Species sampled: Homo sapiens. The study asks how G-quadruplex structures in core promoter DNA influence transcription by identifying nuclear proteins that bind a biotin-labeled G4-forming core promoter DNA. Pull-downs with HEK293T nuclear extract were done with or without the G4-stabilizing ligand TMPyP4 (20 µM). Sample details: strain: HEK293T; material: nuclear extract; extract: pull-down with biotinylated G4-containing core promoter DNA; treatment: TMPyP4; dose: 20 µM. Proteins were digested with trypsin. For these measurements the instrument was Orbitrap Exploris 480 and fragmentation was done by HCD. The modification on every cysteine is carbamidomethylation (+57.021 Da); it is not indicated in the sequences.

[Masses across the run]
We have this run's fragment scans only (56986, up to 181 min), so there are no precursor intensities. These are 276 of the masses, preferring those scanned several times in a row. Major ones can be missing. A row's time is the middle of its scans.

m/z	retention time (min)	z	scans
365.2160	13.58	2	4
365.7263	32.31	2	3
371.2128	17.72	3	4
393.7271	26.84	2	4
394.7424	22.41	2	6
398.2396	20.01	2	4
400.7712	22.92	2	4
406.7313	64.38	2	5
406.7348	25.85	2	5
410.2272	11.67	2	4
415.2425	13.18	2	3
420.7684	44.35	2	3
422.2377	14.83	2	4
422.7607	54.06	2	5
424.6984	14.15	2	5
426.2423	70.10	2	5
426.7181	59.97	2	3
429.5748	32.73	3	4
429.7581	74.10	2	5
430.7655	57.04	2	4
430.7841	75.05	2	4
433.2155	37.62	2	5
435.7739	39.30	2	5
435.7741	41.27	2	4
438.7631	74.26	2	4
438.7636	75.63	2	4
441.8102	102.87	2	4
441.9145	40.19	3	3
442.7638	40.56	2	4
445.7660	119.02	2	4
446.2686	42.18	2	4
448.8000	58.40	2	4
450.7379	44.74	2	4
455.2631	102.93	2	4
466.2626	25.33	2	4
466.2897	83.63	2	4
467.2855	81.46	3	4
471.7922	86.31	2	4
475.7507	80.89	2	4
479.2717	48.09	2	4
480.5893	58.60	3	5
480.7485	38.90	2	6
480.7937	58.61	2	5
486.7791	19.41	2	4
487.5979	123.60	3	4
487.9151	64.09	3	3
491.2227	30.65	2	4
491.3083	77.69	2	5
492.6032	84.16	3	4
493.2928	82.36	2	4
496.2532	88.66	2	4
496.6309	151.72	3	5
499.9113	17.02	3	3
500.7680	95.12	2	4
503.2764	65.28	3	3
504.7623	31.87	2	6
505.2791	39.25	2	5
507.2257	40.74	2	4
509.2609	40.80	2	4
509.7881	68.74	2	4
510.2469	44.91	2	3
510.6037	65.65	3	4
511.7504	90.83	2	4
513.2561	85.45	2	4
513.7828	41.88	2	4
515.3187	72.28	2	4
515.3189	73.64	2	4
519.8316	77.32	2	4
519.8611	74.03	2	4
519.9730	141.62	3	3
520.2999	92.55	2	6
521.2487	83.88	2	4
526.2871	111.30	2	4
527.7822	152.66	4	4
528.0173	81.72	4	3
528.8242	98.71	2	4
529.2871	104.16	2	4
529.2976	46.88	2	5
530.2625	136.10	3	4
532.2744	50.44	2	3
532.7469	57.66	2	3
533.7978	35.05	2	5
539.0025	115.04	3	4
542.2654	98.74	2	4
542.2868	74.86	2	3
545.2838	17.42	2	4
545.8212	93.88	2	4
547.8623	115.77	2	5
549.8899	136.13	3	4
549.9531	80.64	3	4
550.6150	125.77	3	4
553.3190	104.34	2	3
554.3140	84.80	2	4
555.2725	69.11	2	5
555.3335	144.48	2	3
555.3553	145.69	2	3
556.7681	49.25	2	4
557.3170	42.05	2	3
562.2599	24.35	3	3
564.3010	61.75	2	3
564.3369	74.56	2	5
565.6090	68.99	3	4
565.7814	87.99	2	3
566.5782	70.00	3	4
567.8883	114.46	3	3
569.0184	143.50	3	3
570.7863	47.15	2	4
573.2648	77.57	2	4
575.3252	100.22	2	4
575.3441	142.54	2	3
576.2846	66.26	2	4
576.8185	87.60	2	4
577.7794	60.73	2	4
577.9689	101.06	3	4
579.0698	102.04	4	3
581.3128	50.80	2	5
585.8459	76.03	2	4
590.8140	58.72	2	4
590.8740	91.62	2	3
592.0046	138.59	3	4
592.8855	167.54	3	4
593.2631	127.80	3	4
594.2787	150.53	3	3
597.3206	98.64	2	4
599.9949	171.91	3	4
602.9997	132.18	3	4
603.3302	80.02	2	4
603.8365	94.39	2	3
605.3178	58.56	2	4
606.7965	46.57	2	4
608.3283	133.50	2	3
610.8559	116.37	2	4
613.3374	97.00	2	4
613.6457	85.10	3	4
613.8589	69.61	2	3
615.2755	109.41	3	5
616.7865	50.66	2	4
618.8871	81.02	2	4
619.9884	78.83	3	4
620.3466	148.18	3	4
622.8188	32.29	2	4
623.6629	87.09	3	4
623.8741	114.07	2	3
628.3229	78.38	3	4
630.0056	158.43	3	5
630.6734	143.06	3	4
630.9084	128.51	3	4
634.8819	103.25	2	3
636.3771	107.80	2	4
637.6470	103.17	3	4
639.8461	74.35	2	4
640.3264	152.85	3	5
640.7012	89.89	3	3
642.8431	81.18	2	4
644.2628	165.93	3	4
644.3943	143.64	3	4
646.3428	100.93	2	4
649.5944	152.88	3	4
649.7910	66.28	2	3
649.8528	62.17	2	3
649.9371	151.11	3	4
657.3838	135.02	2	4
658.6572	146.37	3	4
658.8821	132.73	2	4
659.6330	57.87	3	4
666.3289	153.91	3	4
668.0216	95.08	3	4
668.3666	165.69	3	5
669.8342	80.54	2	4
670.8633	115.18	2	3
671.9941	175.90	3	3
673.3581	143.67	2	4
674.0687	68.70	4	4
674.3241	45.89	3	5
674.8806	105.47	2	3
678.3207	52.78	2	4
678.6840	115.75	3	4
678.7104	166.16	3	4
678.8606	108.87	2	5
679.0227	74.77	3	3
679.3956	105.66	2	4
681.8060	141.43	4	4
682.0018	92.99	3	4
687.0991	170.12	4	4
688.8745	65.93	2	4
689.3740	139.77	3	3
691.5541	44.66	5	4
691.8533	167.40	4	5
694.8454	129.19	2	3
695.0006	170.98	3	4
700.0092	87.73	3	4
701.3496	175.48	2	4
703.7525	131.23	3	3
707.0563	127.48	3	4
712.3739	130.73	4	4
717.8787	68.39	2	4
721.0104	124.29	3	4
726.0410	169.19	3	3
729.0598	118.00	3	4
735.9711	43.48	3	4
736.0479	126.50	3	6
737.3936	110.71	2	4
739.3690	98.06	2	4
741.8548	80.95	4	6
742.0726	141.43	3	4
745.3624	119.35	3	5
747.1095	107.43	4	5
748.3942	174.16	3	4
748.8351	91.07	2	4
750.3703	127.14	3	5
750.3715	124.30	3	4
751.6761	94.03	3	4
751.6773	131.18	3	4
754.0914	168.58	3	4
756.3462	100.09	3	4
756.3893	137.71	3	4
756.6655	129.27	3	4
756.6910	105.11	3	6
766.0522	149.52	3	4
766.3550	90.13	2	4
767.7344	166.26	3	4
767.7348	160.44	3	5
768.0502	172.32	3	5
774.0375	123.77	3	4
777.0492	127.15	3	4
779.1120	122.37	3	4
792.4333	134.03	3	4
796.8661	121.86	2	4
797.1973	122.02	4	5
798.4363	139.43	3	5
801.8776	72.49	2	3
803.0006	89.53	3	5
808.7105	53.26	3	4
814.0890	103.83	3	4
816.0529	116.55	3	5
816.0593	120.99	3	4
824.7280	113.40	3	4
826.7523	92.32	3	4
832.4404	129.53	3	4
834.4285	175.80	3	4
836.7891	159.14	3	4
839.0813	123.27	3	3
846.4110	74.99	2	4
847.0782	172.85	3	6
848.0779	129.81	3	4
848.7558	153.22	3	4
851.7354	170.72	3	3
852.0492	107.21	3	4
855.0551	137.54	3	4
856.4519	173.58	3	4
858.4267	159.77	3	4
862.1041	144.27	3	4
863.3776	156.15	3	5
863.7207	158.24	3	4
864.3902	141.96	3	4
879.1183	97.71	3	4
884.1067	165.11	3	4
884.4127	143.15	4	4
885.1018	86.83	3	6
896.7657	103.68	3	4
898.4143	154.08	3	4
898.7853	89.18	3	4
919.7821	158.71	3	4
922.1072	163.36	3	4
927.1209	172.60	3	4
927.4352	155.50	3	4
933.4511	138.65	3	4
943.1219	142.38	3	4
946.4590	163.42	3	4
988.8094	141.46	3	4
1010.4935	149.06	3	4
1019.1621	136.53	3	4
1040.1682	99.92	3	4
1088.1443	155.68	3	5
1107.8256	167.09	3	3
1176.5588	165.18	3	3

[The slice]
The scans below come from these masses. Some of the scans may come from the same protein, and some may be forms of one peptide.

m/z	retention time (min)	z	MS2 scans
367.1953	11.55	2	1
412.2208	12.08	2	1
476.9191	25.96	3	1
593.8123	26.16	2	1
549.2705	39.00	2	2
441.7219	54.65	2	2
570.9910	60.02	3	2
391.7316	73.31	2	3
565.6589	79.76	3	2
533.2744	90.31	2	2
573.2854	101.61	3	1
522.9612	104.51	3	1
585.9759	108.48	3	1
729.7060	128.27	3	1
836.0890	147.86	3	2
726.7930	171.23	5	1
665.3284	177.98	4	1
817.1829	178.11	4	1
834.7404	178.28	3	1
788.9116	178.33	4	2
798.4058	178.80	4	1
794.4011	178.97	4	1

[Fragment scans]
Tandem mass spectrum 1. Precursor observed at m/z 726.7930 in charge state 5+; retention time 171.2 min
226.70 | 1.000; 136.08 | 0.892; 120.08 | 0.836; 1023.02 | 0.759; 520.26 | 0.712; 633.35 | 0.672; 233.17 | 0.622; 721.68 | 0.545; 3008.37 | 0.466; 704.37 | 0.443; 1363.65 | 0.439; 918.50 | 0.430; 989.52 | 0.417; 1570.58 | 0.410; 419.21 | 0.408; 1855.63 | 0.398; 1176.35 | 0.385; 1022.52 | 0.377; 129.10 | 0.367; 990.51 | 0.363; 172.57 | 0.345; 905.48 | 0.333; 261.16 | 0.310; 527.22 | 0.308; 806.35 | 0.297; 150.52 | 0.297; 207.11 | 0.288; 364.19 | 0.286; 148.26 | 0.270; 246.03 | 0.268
Hits: {"FLPPAQVTVVGSYLLGTCIRPDINVDVALTM[+15.9949]PR as its M+1 isotope": 0.55}
From: Nucleolar protein 6 (NOL6, Q9H6R4), if the peptide is right
Matched peaks:
mz,ion
120.08,imm. F
136.08,imm. Y
233.17,a2+
261.16,b2+
419.21,y3+
520.26,y4+
633.35,y5+
704.37,y6+
1022.52,y18++
1023.02,y18++ M+1

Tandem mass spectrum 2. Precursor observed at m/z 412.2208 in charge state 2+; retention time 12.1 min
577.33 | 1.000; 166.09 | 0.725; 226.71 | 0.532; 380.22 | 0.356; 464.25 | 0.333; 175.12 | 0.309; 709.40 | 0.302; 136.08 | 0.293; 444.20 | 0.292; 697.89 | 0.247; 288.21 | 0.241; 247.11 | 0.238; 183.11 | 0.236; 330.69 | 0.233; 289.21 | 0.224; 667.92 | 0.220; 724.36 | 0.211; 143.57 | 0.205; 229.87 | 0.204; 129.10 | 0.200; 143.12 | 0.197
Hits: {"VM[+15.9949]ITTSR": 0.99}
From: U3 small nucleolar ribonucleoprotein protein IMP4 (IMP4, Q96G21)
Matched peaks:
mz,ion
175.12,y1+
183.11,b2-CH4SO+
247.11,b2+
380.22,parent-CH4SO++
464.25,y4+
577.33,y5+
724.36,y6+

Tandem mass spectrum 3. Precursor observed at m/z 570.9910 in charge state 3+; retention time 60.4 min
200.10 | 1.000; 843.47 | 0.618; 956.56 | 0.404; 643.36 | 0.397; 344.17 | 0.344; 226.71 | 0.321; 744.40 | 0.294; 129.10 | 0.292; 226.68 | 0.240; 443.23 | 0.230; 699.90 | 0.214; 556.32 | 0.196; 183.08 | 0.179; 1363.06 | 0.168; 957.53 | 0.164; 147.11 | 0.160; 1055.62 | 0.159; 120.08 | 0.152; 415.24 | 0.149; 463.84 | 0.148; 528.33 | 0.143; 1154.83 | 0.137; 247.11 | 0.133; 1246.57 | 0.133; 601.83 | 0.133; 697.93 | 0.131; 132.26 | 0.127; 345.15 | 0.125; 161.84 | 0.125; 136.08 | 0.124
Hits: {"AQLPVM[+15.9949]VIVTPQDRK": 0.99}
From: Nucleolar protein 6 (NOL6, Q9H6R4)
Matched peaks:
mz,ion
129.10,y1-H2O+
147.11,y1+
183.08,b2-NH3+
200.10,b2+
247.11,internal VM[+15.9949]
344.17,internal PVM[+15.9949]
443.23,internal PVM[+15.9949]V
556.32,internal PVM[+15.9949]VI
601.83,y10++
643.36,y5+
699.90,y12++
744.40,y6+
843.47,y7+
956.56,y8+
1055.62,y9+

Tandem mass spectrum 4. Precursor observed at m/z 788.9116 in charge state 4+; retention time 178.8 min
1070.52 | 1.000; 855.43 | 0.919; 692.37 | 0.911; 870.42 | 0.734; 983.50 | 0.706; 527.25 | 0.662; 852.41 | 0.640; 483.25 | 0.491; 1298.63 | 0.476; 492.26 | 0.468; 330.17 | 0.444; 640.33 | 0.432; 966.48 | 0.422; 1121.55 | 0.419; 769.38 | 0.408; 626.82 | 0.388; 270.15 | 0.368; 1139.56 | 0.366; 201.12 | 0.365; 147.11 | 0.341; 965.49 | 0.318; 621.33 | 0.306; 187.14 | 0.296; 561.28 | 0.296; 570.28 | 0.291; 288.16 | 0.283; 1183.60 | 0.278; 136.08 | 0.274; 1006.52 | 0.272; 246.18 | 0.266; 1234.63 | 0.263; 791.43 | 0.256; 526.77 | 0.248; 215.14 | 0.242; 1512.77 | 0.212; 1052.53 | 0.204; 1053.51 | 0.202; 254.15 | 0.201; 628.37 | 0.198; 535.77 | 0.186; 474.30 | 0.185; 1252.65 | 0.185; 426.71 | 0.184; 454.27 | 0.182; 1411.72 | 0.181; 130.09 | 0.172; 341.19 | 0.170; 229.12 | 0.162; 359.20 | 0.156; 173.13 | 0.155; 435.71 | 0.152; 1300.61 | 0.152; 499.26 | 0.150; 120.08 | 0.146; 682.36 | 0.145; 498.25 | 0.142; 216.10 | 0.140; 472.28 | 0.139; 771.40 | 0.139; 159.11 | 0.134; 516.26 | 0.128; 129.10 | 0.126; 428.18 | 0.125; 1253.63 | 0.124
Hits: {"SPENVIETISSLLASVTLDLSQYAM[+15.9949]DIVK": 0.99}
From: Stalled ribosome sensor GCN1 (GCN1, Q92616)
Matched peaks:
mz,ion
129.10,y1-H2O+
130.09,y1-NH3+
136.08,imm. Y
147.11,y1+
173.13,internal IS-CO
187.14,internal TI-CO
201.12,internal IS
215.14,internal TI
216.10,internal SQ
229.12,internal LD
246.18,y2+
270.15,internal ISS-H2O
288.16,internal ISS
330.17,internal TLD
359.20,internal ASVT
428.18,b4+
474.30,y4+
483.25,y8-H2O++
526.77,y9-H2O++
527.25,b5+
621.33,y5+
628.37,y6-CH4SO+
640.33,b6+
692.37,y6+
769.38,b7+
791.43,y7-CH4SO+
852.41,b8-H2O+
855.43,y7+
870.42,b8+
965.49,b9-H2O+
966.48,b9-NH3+
983.50,b9+
1006.52,y9-CH4SO+
1052.53,b10-H2O+
1053.51,b10-NH3+
1070.52,b10+
1139.56,b11-H2O+
1183.60,y10+
1234.63,y11-CH4SO+
1252.65,b12-H2O+
1253.63,b12-NH3+
1298.63,y11+
1411.72,y12+
1512.77,y13+

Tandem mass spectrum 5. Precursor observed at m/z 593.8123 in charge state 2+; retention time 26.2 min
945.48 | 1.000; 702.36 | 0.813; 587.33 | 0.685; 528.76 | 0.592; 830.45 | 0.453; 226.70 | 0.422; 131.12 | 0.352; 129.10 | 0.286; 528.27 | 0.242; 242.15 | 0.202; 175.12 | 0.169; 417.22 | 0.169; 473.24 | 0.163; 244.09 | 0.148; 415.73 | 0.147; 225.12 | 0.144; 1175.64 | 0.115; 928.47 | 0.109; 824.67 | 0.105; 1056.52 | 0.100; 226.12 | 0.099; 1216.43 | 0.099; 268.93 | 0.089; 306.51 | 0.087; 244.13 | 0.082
Hits: {"LQDKDGLNQR": 0.99}
From: Nucleolar protein 6 (NOL6, Q9H6R4)
Matched peaks:
mz,ion
175.12,y1+
225.12,b2-NH3+
242.15,b2+
244.09,internal QD
415.73,y7++
417.22,y3+
473.24,y8++
528.27,y9-H2O++
528.76,y9-NH3++
587.33,y5+
702.36,y6+
830.45,y7+
928.47,y8-NH3+
945.48,y8+
1056.52,y9-NH3+

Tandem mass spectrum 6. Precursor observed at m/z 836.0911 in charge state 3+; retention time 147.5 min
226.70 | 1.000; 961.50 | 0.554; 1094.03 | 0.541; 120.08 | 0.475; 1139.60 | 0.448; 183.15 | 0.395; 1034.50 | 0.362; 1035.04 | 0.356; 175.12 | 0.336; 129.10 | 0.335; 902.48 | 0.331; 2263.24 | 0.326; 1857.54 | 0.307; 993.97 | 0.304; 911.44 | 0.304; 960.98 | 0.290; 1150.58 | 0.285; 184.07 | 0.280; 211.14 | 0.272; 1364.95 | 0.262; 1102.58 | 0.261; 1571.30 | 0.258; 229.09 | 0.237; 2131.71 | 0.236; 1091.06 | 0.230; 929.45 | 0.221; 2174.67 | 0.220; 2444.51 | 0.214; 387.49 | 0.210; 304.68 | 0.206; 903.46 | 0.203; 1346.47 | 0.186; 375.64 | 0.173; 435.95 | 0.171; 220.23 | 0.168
Hits: {"NNPLFVNLNNELTVEEQVEIR, carrying a sodium ion in place of a proton (+21.982 Da) at an undetermined site": 0.40}
From: Nucleolar protein 6 (NOL6, Q9H6R4), if the peptide is right
Matched peaks:
mz,ion
120.08,imm. F
175.12,y1+
229.09,b2+
902.48,y7+
911.44,y15++
960.98,y16++
1091.06,y18++
1102.58,y9+
1139.60,y19++

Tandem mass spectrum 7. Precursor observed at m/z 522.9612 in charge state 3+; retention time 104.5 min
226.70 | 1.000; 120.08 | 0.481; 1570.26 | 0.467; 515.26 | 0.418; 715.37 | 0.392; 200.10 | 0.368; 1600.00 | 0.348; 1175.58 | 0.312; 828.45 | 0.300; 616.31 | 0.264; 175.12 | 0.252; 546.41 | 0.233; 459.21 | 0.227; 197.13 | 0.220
Hits: {"AQLPVMVIVTPQDR": 0.90}
From: Nucleolar protein 6 (NOL6, Q9H6R4)
Matched peaks:
mz,ion
175.12,y1+
200.10,b2+
515.26,y4+
616.31,y5+
715.37,y6+
828.45,y7+

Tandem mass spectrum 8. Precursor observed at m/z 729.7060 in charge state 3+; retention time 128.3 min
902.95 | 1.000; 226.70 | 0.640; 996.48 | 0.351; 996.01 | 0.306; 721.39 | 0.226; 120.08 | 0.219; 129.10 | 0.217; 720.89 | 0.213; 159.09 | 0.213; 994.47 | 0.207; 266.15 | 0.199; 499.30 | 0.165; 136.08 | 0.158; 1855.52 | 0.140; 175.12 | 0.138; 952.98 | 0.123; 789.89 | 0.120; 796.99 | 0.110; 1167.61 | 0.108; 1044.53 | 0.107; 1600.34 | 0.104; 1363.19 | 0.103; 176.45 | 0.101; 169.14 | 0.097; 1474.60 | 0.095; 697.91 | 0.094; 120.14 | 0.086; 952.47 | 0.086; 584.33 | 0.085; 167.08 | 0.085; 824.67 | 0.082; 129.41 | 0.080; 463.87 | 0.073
Hits: {"VPSVPETELTDQAWLPAGVR + a sodium ion in place of a proton (+21.982 Da) (site open)": 0.40}
From: Nucleolar protein 6 (NOL6, Q9H6R4), if the peptide is right
Matched peaks:
mz,ion
159.09,imm. W
169.14,a2+
175.12,y1+
266.15,b3-H2O+
499.30,y5+
789.89,y14++
902.95,y16++
952.47,y17++
996.01,y18++
1044.53,y19++

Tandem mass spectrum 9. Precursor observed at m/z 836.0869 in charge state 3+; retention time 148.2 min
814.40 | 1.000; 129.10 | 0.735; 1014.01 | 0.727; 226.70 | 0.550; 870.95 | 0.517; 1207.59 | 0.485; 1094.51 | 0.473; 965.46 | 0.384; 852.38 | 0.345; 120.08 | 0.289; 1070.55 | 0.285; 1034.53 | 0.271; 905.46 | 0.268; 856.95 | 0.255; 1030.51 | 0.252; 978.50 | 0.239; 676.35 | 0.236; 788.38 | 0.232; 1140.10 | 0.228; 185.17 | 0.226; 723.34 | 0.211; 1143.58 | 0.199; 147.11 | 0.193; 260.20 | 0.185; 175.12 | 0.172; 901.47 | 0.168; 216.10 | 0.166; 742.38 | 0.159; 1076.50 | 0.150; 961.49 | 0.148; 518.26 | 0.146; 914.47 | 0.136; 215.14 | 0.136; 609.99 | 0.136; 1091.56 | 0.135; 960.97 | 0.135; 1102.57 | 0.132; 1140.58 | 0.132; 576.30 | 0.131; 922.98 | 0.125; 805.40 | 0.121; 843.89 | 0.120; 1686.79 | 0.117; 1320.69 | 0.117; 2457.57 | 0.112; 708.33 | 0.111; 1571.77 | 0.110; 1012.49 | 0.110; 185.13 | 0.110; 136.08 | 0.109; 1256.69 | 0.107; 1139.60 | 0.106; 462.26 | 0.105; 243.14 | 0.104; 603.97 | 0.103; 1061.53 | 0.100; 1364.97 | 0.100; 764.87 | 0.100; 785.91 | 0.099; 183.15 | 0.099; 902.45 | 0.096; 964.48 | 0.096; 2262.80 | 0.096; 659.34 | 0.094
Hits: {"NNPLFVNLNNELTVEEQVEIR + a sodium ion in place of a proton (+21.982 Da) (site open)": 0.40}
From: Nucleolar protein 6 (NOL6, Q9H6R4), if the peptide is right
Matched peaks:
mz,ion
120.08,imm. F
175.12,y1+
902.45,y7+
960.97,y16++
1034.53,y17++
1102.57,y9+
1139.60,y19++
1140.10,y19++ M+1
1140.58,b10+

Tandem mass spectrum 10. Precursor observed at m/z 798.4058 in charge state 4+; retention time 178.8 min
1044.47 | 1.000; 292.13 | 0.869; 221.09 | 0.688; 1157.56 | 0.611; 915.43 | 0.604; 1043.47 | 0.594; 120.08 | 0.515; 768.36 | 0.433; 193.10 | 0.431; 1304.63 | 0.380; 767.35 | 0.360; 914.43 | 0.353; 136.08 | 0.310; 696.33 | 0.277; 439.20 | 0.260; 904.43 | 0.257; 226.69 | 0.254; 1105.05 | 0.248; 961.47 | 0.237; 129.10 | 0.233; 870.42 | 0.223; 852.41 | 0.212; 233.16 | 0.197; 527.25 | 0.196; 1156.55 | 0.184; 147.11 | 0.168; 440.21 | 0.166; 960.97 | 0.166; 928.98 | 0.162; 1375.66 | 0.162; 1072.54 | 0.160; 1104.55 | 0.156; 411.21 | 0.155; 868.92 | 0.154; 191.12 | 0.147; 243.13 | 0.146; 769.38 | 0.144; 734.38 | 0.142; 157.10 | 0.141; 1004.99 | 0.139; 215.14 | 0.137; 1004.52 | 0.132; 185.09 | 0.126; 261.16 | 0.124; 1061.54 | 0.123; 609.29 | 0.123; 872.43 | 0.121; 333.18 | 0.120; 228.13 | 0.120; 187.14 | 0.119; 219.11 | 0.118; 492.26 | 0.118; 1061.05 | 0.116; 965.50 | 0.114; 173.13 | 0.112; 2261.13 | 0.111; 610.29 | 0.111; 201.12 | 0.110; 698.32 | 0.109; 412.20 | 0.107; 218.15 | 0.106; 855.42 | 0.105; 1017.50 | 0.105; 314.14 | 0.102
Relative to scan 4, this peptide measures about 37.98 Da heavier. Recurring here: that scan's b5+, b7+, b8+, y1+ and y7+.
Hits: {"SPENVIETISSLLASVTLDLSQYAM[+15.9949]DIVK with a potassium ion in place of a proton (+37.956 Da) (unlocalised)": 0.90}
From: Stalled ribosome sensor GCN1 (GCN1, Q92616)
Matched peaks:
mz,ion
129.10,y1-H2O+
136.08,imm. Y
147.11,y1+
157.10,a2+
185.09,b2+
314.14,b3+
492.26,y8++
527.25,b5+
767.35,y13-NH3++
769.38,b7+
852.41,b8-H2O+
855.42,y7+
868.92,y15++
870.42,b8+
872.43,y16-CH4SO++
904.43,y16++
928.98,y17-CH4SO++
960.97,y17++
961.47,y17++ M+1
965.50,b9-H2O+
1017.50,y18++
1061.05,y19++
1104.55,y20++
1157.56,b11+

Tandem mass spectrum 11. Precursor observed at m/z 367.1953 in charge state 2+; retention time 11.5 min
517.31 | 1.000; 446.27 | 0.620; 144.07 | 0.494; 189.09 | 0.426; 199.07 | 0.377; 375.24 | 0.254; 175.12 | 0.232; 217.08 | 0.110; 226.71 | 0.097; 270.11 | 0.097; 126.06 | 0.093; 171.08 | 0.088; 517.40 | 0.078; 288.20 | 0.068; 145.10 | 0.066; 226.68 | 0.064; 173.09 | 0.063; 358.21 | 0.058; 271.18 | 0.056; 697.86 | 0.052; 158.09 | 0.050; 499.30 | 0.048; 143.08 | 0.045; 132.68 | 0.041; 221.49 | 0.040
Hits: {"DTAASLR": 0.99}
From: Nucleolar protein 6 (NOL6, Q9H6R4)
Matched peaks:
mz,ion
145.10,internal TA-CO
158.09,y1-NH3+
173.09,internal TA
175.12,y1+
189.09,a2+
199.07,b2-H2O+
217.08,b2+
270.11,b3-H2O+
271.18,y2-NH3+
288.20,y2+
358.21,y3-NH3+
375.24,y3+
446.27,y4+
499.30,y5-H2O+
517.31,y5+

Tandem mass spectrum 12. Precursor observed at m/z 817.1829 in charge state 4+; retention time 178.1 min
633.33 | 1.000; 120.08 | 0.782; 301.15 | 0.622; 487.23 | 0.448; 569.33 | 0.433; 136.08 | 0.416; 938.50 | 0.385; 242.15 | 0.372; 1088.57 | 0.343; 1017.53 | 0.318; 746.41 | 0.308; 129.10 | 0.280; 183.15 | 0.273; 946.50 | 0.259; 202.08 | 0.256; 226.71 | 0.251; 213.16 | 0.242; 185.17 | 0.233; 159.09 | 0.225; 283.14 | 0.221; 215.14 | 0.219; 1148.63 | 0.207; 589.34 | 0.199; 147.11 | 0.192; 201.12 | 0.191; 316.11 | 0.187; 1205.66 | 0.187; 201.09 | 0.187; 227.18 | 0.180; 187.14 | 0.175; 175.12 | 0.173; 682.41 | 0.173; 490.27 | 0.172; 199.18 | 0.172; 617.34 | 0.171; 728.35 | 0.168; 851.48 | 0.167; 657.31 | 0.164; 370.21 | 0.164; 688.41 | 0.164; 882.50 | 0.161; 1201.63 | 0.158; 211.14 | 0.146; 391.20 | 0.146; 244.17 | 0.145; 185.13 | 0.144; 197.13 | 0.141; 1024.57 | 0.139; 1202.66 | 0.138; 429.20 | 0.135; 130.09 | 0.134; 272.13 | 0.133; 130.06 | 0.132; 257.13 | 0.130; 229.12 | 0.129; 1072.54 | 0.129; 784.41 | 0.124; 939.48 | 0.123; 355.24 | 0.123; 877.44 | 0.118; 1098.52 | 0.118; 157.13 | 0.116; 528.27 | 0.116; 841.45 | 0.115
Hits: {"NSVWTQDGPSAQILQQLVVLAAEALPM[+15.9949]LEK": 0.90}
From: Nucleolar protein 6 (NOL6, Q9H6R4)
Matched peaks:
mz,ion
129.10,y1-H2O+
130.09,y1-NH3+
147.11,y1+
159.09,imm. W
202.08,b2+
272.13,internal AAE
283.14,b3-H2O+
301.15,b3+
355.24,internal QIL
370.21,internal LQQ
487.23,b4+
569.33,y5-CH4SO+
633.33,y5+
682.41,y6-CH4SO+
746.41,y6+
882.50,y8-CH4SO+
946.50,y8+
1017.53,y9+
1024.57,y10-CH4SO+
1088.57,y10+

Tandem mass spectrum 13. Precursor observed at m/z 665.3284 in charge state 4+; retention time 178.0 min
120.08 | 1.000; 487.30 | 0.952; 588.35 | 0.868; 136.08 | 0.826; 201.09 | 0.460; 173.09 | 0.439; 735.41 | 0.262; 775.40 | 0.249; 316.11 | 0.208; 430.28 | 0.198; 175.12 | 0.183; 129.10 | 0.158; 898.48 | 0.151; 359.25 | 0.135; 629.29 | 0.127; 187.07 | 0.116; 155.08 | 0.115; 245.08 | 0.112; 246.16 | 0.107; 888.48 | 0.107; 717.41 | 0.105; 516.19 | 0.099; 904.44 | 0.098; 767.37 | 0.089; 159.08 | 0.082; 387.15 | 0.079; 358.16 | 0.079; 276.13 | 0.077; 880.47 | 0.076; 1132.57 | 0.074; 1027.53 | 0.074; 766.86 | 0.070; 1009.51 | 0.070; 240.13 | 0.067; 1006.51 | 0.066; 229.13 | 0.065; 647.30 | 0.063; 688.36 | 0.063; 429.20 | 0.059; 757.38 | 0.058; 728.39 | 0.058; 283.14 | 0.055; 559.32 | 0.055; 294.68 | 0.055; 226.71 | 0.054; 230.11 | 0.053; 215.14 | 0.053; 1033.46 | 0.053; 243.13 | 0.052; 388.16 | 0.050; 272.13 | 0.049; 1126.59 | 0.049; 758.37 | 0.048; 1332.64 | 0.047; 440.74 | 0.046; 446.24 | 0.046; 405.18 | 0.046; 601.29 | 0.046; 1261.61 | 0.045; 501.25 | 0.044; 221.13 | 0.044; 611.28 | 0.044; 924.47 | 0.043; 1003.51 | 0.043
Hits: {"AEADEIFQELEKEVEYFTGALAR": 0.99}
From: DNA oxidative demethylase ALKBH2 (ALKBH2, Q6NS38)
Matched peaks:
mz,ion
120.08,imm. F
136.08,imm. Y
159.08,internal TG
173.09,a2+
175.12,y1+
187.07,internal AD
201.09,b2+
215.14,internal EI-CO
229.13,y2-NH3+
230.11,internal TGA
243.13,internal EI
245.08,internal DE
246.16,y2+
272.13,b3+
276.13,internal FQ
294.68,y6++
316.11,internal EAD
358.16,internal DEI
359.25,y3+
387.15,b4+
405.18,internal FQE
429.20,internal ADEI
430.28,y4+
440.74,y8-H2O++
487.30,y5+
516.19,b5+
588.35,y6+
601.29,a6+
629.29,b6+
717.41,y7-H2O+
735.41,y7+
766.86,b13++
880.47,y8-H2O+
898.48,y8+
1006.51,y17-H2O++
1009.51,y9-H2O+
1027.53,y9+
1033.46,b9+
1126.59,y10+

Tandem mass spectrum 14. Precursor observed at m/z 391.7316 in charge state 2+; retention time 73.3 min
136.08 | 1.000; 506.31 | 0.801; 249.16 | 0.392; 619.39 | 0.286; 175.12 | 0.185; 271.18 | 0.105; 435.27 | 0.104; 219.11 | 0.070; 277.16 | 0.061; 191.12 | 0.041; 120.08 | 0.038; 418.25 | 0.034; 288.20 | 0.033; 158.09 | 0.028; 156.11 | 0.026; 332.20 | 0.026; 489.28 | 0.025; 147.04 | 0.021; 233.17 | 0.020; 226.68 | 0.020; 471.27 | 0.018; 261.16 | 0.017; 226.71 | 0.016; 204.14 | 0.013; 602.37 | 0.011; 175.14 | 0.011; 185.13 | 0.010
Hits: none found

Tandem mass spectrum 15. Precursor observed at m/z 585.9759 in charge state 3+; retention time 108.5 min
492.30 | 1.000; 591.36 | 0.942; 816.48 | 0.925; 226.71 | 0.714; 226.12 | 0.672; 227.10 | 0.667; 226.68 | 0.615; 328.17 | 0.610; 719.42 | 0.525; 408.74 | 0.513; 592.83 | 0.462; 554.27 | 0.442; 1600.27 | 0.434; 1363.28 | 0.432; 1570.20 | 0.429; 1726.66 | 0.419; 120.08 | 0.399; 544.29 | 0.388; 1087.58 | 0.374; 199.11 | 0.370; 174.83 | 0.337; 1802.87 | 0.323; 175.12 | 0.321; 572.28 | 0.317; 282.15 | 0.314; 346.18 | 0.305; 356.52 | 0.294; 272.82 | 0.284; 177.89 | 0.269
Hits: {"PEPFTPPSSPQVGFLR": 0.99}
From: Nucleolar protein 6 (NOL6, Q9H6R4)
Matched peaks:
mz,ion
120.08,imm. F
175.12,y1+
199.11,a2+
226.12,internal PQ
227.10,b2+
282.15,internal PPS
328.17,internal PFT-H2O
346.18,internal PFT
408.74,y7++
492.30,y4+
544.29,y10++
554.27,b5-H2O+
591.36,y5+
592.83,y11++
719.42,y6+
816.48,y7+
1087.58,y10+

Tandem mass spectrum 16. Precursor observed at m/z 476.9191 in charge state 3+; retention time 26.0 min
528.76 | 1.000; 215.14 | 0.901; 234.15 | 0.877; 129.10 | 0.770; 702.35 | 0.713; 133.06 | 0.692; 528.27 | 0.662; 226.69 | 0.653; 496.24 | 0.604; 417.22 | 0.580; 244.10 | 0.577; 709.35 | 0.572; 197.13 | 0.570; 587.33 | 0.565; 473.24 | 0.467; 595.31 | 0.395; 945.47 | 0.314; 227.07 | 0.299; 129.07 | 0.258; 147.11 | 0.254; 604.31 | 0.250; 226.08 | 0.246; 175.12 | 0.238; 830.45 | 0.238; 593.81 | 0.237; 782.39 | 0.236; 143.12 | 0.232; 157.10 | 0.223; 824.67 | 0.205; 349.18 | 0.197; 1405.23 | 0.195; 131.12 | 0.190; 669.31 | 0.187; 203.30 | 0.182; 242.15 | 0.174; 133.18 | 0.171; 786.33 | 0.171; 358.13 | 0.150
Relative to scan 5, this peptide measures about 242.13 Da heavier. The peaks in common include scan 5's y1+, y3+, y5+, y6+, y7+, y8+ and y8++.
Hits: {"EILQDKDGLNQR": 0.99}
From: Nucleolar protein 6 (NOL6, Q9H6R4)
Matched peaks:
mz,ion
175.12,y1+
215.14,a2+
417.22,y3+
473.24,y8++
528.27,y9-H2O++
528.76,y9-NH3++
587.33,y5+
593.81,y10++
702.35,y6+
830.45,y7+
945.47,y8+

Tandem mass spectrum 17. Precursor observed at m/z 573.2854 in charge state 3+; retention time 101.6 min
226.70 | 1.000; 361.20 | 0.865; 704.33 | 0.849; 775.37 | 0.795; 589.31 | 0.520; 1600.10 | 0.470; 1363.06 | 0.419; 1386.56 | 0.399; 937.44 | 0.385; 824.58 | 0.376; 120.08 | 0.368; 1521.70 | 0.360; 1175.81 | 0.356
Hits: {"LGTLEQEATADVEWR": 0.90}
From: U3 small nucleolar ribonucleoprotein protein IMP4 (IMP4, Q96G21)
Matched peaks:
mz,ion
361.20,y2+
589.31,y4+
704.33,y5+
775.37,y6+

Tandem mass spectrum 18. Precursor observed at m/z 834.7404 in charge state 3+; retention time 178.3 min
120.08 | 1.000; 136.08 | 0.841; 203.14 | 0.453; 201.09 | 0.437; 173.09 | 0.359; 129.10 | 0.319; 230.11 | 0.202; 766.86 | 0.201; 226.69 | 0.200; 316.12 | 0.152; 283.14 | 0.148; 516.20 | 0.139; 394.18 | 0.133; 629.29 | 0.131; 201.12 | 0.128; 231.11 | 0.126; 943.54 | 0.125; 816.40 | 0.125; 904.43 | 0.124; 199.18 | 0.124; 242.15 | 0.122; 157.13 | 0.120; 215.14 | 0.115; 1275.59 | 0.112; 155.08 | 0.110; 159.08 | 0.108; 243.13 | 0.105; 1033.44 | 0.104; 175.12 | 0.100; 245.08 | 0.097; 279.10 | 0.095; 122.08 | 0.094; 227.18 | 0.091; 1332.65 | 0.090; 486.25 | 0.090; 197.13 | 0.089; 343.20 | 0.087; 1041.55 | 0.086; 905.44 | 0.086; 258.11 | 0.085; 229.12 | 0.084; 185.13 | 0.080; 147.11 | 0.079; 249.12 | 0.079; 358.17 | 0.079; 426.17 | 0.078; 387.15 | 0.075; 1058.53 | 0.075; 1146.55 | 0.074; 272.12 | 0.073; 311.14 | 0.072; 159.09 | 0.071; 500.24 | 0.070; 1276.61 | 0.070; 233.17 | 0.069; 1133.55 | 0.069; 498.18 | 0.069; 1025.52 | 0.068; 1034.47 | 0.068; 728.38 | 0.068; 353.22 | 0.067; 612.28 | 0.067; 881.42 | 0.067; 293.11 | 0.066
Against scan 13, the neutral mass is about 156.09 Da lighter. Shared peaks include scan 13's b2+, b3+, b4+, b5+, b6+ and b13++.
Hits: {"AEADEIFQELEKEVEYFTGALA": 0.90}
From: DNA oxidative demethylase ALKBH2 (ALKBH2, Q6NS38)
Matched peaks:
mz,ion
120.08,imm. F
136.08,imm. Y
159.08,internal TG
173.09,a2+
185.13,y2-H2O+
201.09,b2+
201.12,internal EV-CO
203.14,y2+
215.14,internal EI-CO
229.12,internal EV
230.11,internal TGA
231.11,internal FT-H2O
242.15,internal GAL
243.13,internal EI
245.08,internal DE
249.12,internal FT
258.11,internal QE
272.12,b3+
293.11,internal EY
316.12,internal EAD
343.20,internal TGAL
387.15,b4+
498.18,b5-H2O+
516.20,b5+
629.29,b6+
766.86,b13++
816.40,b14++
1033.44,b9+
1058.53,y18++
1146.55,b10+
1275.59,b11+

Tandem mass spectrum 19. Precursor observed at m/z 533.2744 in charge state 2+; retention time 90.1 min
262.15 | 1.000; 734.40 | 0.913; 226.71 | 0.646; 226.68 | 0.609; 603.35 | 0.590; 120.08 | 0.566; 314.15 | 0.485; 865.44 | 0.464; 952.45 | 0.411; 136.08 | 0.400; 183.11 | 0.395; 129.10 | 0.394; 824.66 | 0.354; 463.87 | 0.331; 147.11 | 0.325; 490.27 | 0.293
Hits: {"LSMMLLDSR": 0.99}
From: Nucleolar protein 6 (NOL6, Q9H6R4)
Matched peaks:
mz,ion
183.11,b2-H2O+
262.15,y2+
314.15,b3-H2O+
490.27,y4+
603.35,y5+
734.40,y6+
865.44,y7+
952.45,y8+

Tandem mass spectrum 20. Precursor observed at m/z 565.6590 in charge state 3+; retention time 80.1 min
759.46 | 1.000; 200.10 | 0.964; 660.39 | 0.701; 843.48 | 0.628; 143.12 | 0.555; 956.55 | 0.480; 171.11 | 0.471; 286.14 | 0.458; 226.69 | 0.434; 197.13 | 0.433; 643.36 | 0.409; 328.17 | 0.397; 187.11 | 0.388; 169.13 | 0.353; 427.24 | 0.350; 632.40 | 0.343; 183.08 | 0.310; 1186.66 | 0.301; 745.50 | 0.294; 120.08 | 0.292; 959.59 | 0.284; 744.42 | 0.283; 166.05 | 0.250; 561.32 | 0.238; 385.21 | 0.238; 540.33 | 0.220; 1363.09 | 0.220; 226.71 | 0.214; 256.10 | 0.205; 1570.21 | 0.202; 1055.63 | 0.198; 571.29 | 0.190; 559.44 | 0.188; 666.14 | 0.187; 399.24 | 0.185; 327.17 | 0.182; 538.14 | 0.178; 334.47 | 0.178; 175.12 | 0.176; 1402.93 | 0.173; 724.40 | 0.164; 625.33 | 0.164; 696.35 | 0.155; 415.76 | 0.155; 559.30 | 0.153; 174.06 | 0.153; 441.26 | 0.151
Relative to scan 3, this peptide measures about 16.00 Da lighter. The peaks in common include scan 3's b2+, y5+, y7+, y8+ and y9+.
Hits: {"AQLPVMVIVTPQDRK": 0.90}
From: Nucleolar protein 6 (NOL6, Q9H6R4)
Matched peaks:
mz,ion
183.08,b2-NH3+
200.10,b2+
327.17,internal TPQ
328.17,internal PVM
427.24,internal PVMV
540.33,internal PVMVI
625.33,y5-H2O+
643.36,y5+
843.48,y7+
956.55,y8+
1055.63,y9+
1186.66,y10+

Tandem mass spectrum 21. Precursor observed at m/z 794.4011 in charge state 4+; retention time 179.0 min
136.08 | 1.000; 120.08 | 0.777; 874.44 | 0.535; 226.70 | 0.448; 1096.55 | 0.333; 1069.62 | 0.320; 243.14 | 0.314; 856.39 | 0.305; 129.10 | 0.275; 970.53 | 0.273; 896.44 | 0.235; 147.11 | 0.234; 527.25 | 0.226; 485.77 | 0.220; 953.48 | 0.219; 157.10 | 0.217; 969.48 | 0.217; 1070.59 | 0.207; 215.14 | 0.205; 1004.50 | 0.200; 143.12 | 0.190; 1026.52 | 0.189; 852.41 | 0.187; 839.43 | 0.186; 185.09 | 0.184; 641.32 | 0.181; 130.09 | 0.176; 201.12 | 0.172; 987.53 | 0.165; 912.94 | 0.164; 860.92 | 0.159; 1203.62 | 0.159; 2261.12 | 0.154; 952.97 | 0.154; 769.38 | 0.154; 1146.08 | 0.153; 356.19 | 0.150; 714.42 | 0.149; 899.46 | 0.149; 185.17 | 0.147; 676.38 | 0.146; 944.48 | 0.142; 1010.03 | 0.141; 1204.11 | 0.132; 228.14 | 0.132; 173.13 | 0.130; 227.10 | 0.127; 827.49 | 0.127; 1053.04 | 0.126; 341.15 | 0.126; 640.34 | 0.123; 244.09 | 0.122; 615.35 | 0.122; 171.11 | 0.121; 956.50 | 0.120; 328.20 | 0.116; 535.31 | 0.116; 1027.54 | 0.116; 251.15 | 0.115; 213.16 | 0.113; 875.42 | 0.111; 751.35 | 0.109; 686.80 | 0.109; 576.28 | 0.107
Hits: {"SPENVIETISSLLASVTLDLSQYAMDIVK and a calcium ion in place of two protons (+37.947 Da), position not fixed by the fragments": 0.40}
From: Stalled ribosome sensor GCN1 (GCN1, Q92616), if the peptide is right
Matched peaks:
mz,ion
129.10,y1-H2O+
130.09,y1-NH3+
136.08,imm. Y
147.11,y1+
157.10,a2+
185.09,b2+
341.15,internal PEN
527.25,b5+
640.34,b6+
676.38,y6+
751.35,b7-H2O+
769.38,b7+
839.43,y7+
852.41,b8-H2O+
860.92,y15++
896.44,y16++
944.48,y17-NH3++
952.97,y17++
953.48,y17++ M+1
1053.04,y19++
1096.55,y20++
1203.62,y22++

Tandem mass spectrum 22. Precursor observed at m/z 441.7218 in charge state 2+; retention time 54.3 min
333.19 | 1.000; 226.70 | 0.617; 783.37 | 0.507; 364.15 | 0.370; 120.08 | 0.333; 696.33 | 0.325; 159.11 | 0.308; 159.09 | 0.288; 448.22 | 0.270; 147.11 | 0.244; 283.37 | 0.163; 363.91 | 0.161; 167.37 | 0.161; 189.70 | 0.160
Hits: {"VSTFDWK": 0.99}
From: Nucleolar protein 6 (NOL6, Q9H6R4)
Matched peaks:
mz,ion
120.08,imm. F
147.11,y1+
159.09,imm. W
159.11,a2+
333.19,y2+
364.15,internal TFD
448.22,y3+
696.33,y5+
783.37,y6+

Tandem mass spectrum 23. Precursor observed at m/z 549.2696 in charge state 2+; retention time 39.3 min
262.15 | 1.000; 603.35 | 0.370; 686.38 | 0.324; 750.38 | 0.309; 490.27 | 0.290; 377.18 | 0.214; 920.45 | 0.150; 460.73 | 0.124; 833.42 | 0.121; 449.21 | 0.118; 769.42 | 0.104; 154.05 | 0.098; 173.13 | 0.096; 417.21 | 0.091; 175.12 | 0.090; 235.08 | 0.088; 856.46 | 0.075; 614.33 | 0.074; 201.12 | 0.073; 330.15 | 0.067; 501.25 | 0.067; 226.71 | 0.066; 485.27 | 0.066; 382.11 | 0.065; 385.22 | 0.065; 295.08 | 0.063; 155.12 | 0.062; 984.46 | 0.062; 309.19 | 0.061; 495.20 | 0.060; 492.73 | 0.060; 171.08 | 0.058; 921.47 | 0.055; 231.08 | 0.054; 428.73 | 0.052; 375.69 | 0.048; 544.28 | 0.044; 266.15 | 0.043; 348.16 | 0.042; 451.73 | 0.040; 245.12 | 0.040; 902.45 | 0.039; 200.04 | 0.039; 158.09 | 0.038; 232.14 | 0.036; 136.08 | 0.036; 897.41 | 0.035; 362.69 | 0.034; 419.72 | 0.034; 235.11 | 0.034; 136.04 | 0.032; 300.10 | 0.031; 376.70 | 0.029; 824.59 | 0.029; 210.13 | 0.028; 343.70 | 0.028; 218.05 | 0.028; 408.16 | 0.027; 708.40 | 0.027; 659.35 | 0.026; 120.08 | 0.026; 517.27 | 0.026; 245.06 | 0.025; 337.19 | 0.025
Against scan 19, this peptide measures about 31.99 Da heavier. Shared peaks include that scan's y2+, y4+ and y5+. Shifted by that mass: that scan's y7+ to 897.41, y8+ to 984.46.
Hits: {"LSM[+15.9949]M[+15.9949]LLDSR": 0.99}
From: Nucleolar protein 6 (NOL6, Q9H6R4)
Matched peaks:
mz,ion
158.09,y1-NH3+
173.13,a2+
175.12,y1+
201.12,b2+
235.08,internal SM[+15.9949]
245.12,y2-NH3+
262.15,y2+
295.08,internal M[+15.9949]M[+15.9949]
330.15,b3-H2O+
343.70,y6-CH4SO++
348.16,b3+
375.69,y6++
377.18,y3+
382.11,internal SM[+15.9949]M[+15.9949]
408.16,internal M[+15.9949]M[+15.9949]L
417.21,y7-CH4SO++
449.21,y7++
460.73,y8-CH4SO++
490.27,y4+
492.73,y8++
495.20,b4+
517.27,parent-CH4SO++
603.35,y5+
686.38,y6-CH4SO+
750.38,y6+
833.42,y7-CH4SO+
897.41,y7+
920.45,y8-CH4SO+
984.46,y8+

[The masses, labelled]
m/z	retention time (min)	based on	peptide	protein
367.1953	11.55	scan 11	DTAASLR	NOL6
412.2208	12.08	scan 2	VM[+15.9949]ITTSR	IMP4
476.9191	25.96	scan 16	EILQDKDGLNQR	NOL6
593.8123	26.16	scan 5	LQDKDGLNQR	NOL6
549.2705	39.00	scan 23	LSM[+15.9949]M[+15.9949]LLDSR	NOL6
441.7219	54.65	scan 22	VSTFDWK	NOL6
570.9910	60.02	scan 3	AQLPVM[+15.9949]VIVTPQDRK	NOL6
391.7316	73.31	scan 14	unknown	-
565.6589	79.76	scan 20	AQLPVMVIVTPQDRK	NOL6
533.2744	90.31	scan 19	LSMMLLDSR	NOL6
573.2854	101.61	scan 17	LGTLEQEATADVEWR	IMP4
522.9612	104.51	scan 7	AQLPVMVIVTPQDR	NOL6
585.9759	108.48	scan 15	PEPFTPPSSPQVGFLR	NOL6
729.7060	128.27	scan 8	VPSVPETELTDQAWLPAGVR plus a sodium ion in place of a proton (+21.982 Da), site not determined (only a guess)	NOL6, if the peptide is right
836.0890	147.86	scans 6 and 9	NNPLFVNLNNELTVEEQVEIR, carrying a sodium ion in place of a proton (+21.982 Da) at an undetermined site (only a guess)	NOL6, if the peptide is right
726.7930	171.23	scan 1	FLPPAQVTVVGSYLLGTCIRPDINVDVALTM[+15.9949]PR as its M+1 isotope (uncertain)	NOL6, if the peptide is right
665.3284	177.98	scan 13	AEADEIFQELEKEVEYFTGALAR	ALKBH2
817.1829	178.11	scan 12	NSVWTQDGPSAQILQQLVVLAAEALPM[+15.9949]LEK	NOL6
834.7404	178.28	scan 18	AEADEIFQELEKEVEYFTGALA	ALKBH2
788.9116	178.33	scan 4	SPENVIETISSLLASVTLDLSQYAM[+15.9949]DIVK	GCN1
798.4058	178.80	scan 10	SPENVIETISSLLASVTLDLSQYAM[+15.9949]DIVK plus a potassium ion in place of a proton (+37.956 Da), site not determined	GCN1
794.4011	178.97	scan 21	SPENVIETISSLLASVTLDLSQYAMDIVK with a calcium ion in place of two protons (+37.947 Da); the site is not settled (only a guess)	GCN1, if the peptide is right

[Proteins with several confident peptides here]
- Scans 2 and 17: 2 peptides of U3 small nucleolar ribonucleoprotein protein IMP4 (IMP4, Q96G21). These scans cover residues 85-91 and 260-274 of its 291 residues.
- Scans 3, 5, 7, 11, 12, 15, 16, 19, 20, 22 and 23: 9 peptides of Nucleolar protein 6 (NOL6, Q9H6R4). These scans cover residues 187-198, 443-451, 820-826, 887-902, 907-913 and 942-986 of its 1146 residues. Scans 1, 6, 8 and 9 may belong here too.
- Scans 13 and 18: 2 peptides of DNA oxidative demethylase ALKBH2 (ALKBH2, Q6NS38). These scans cover residues 76-98 of its 261 residues.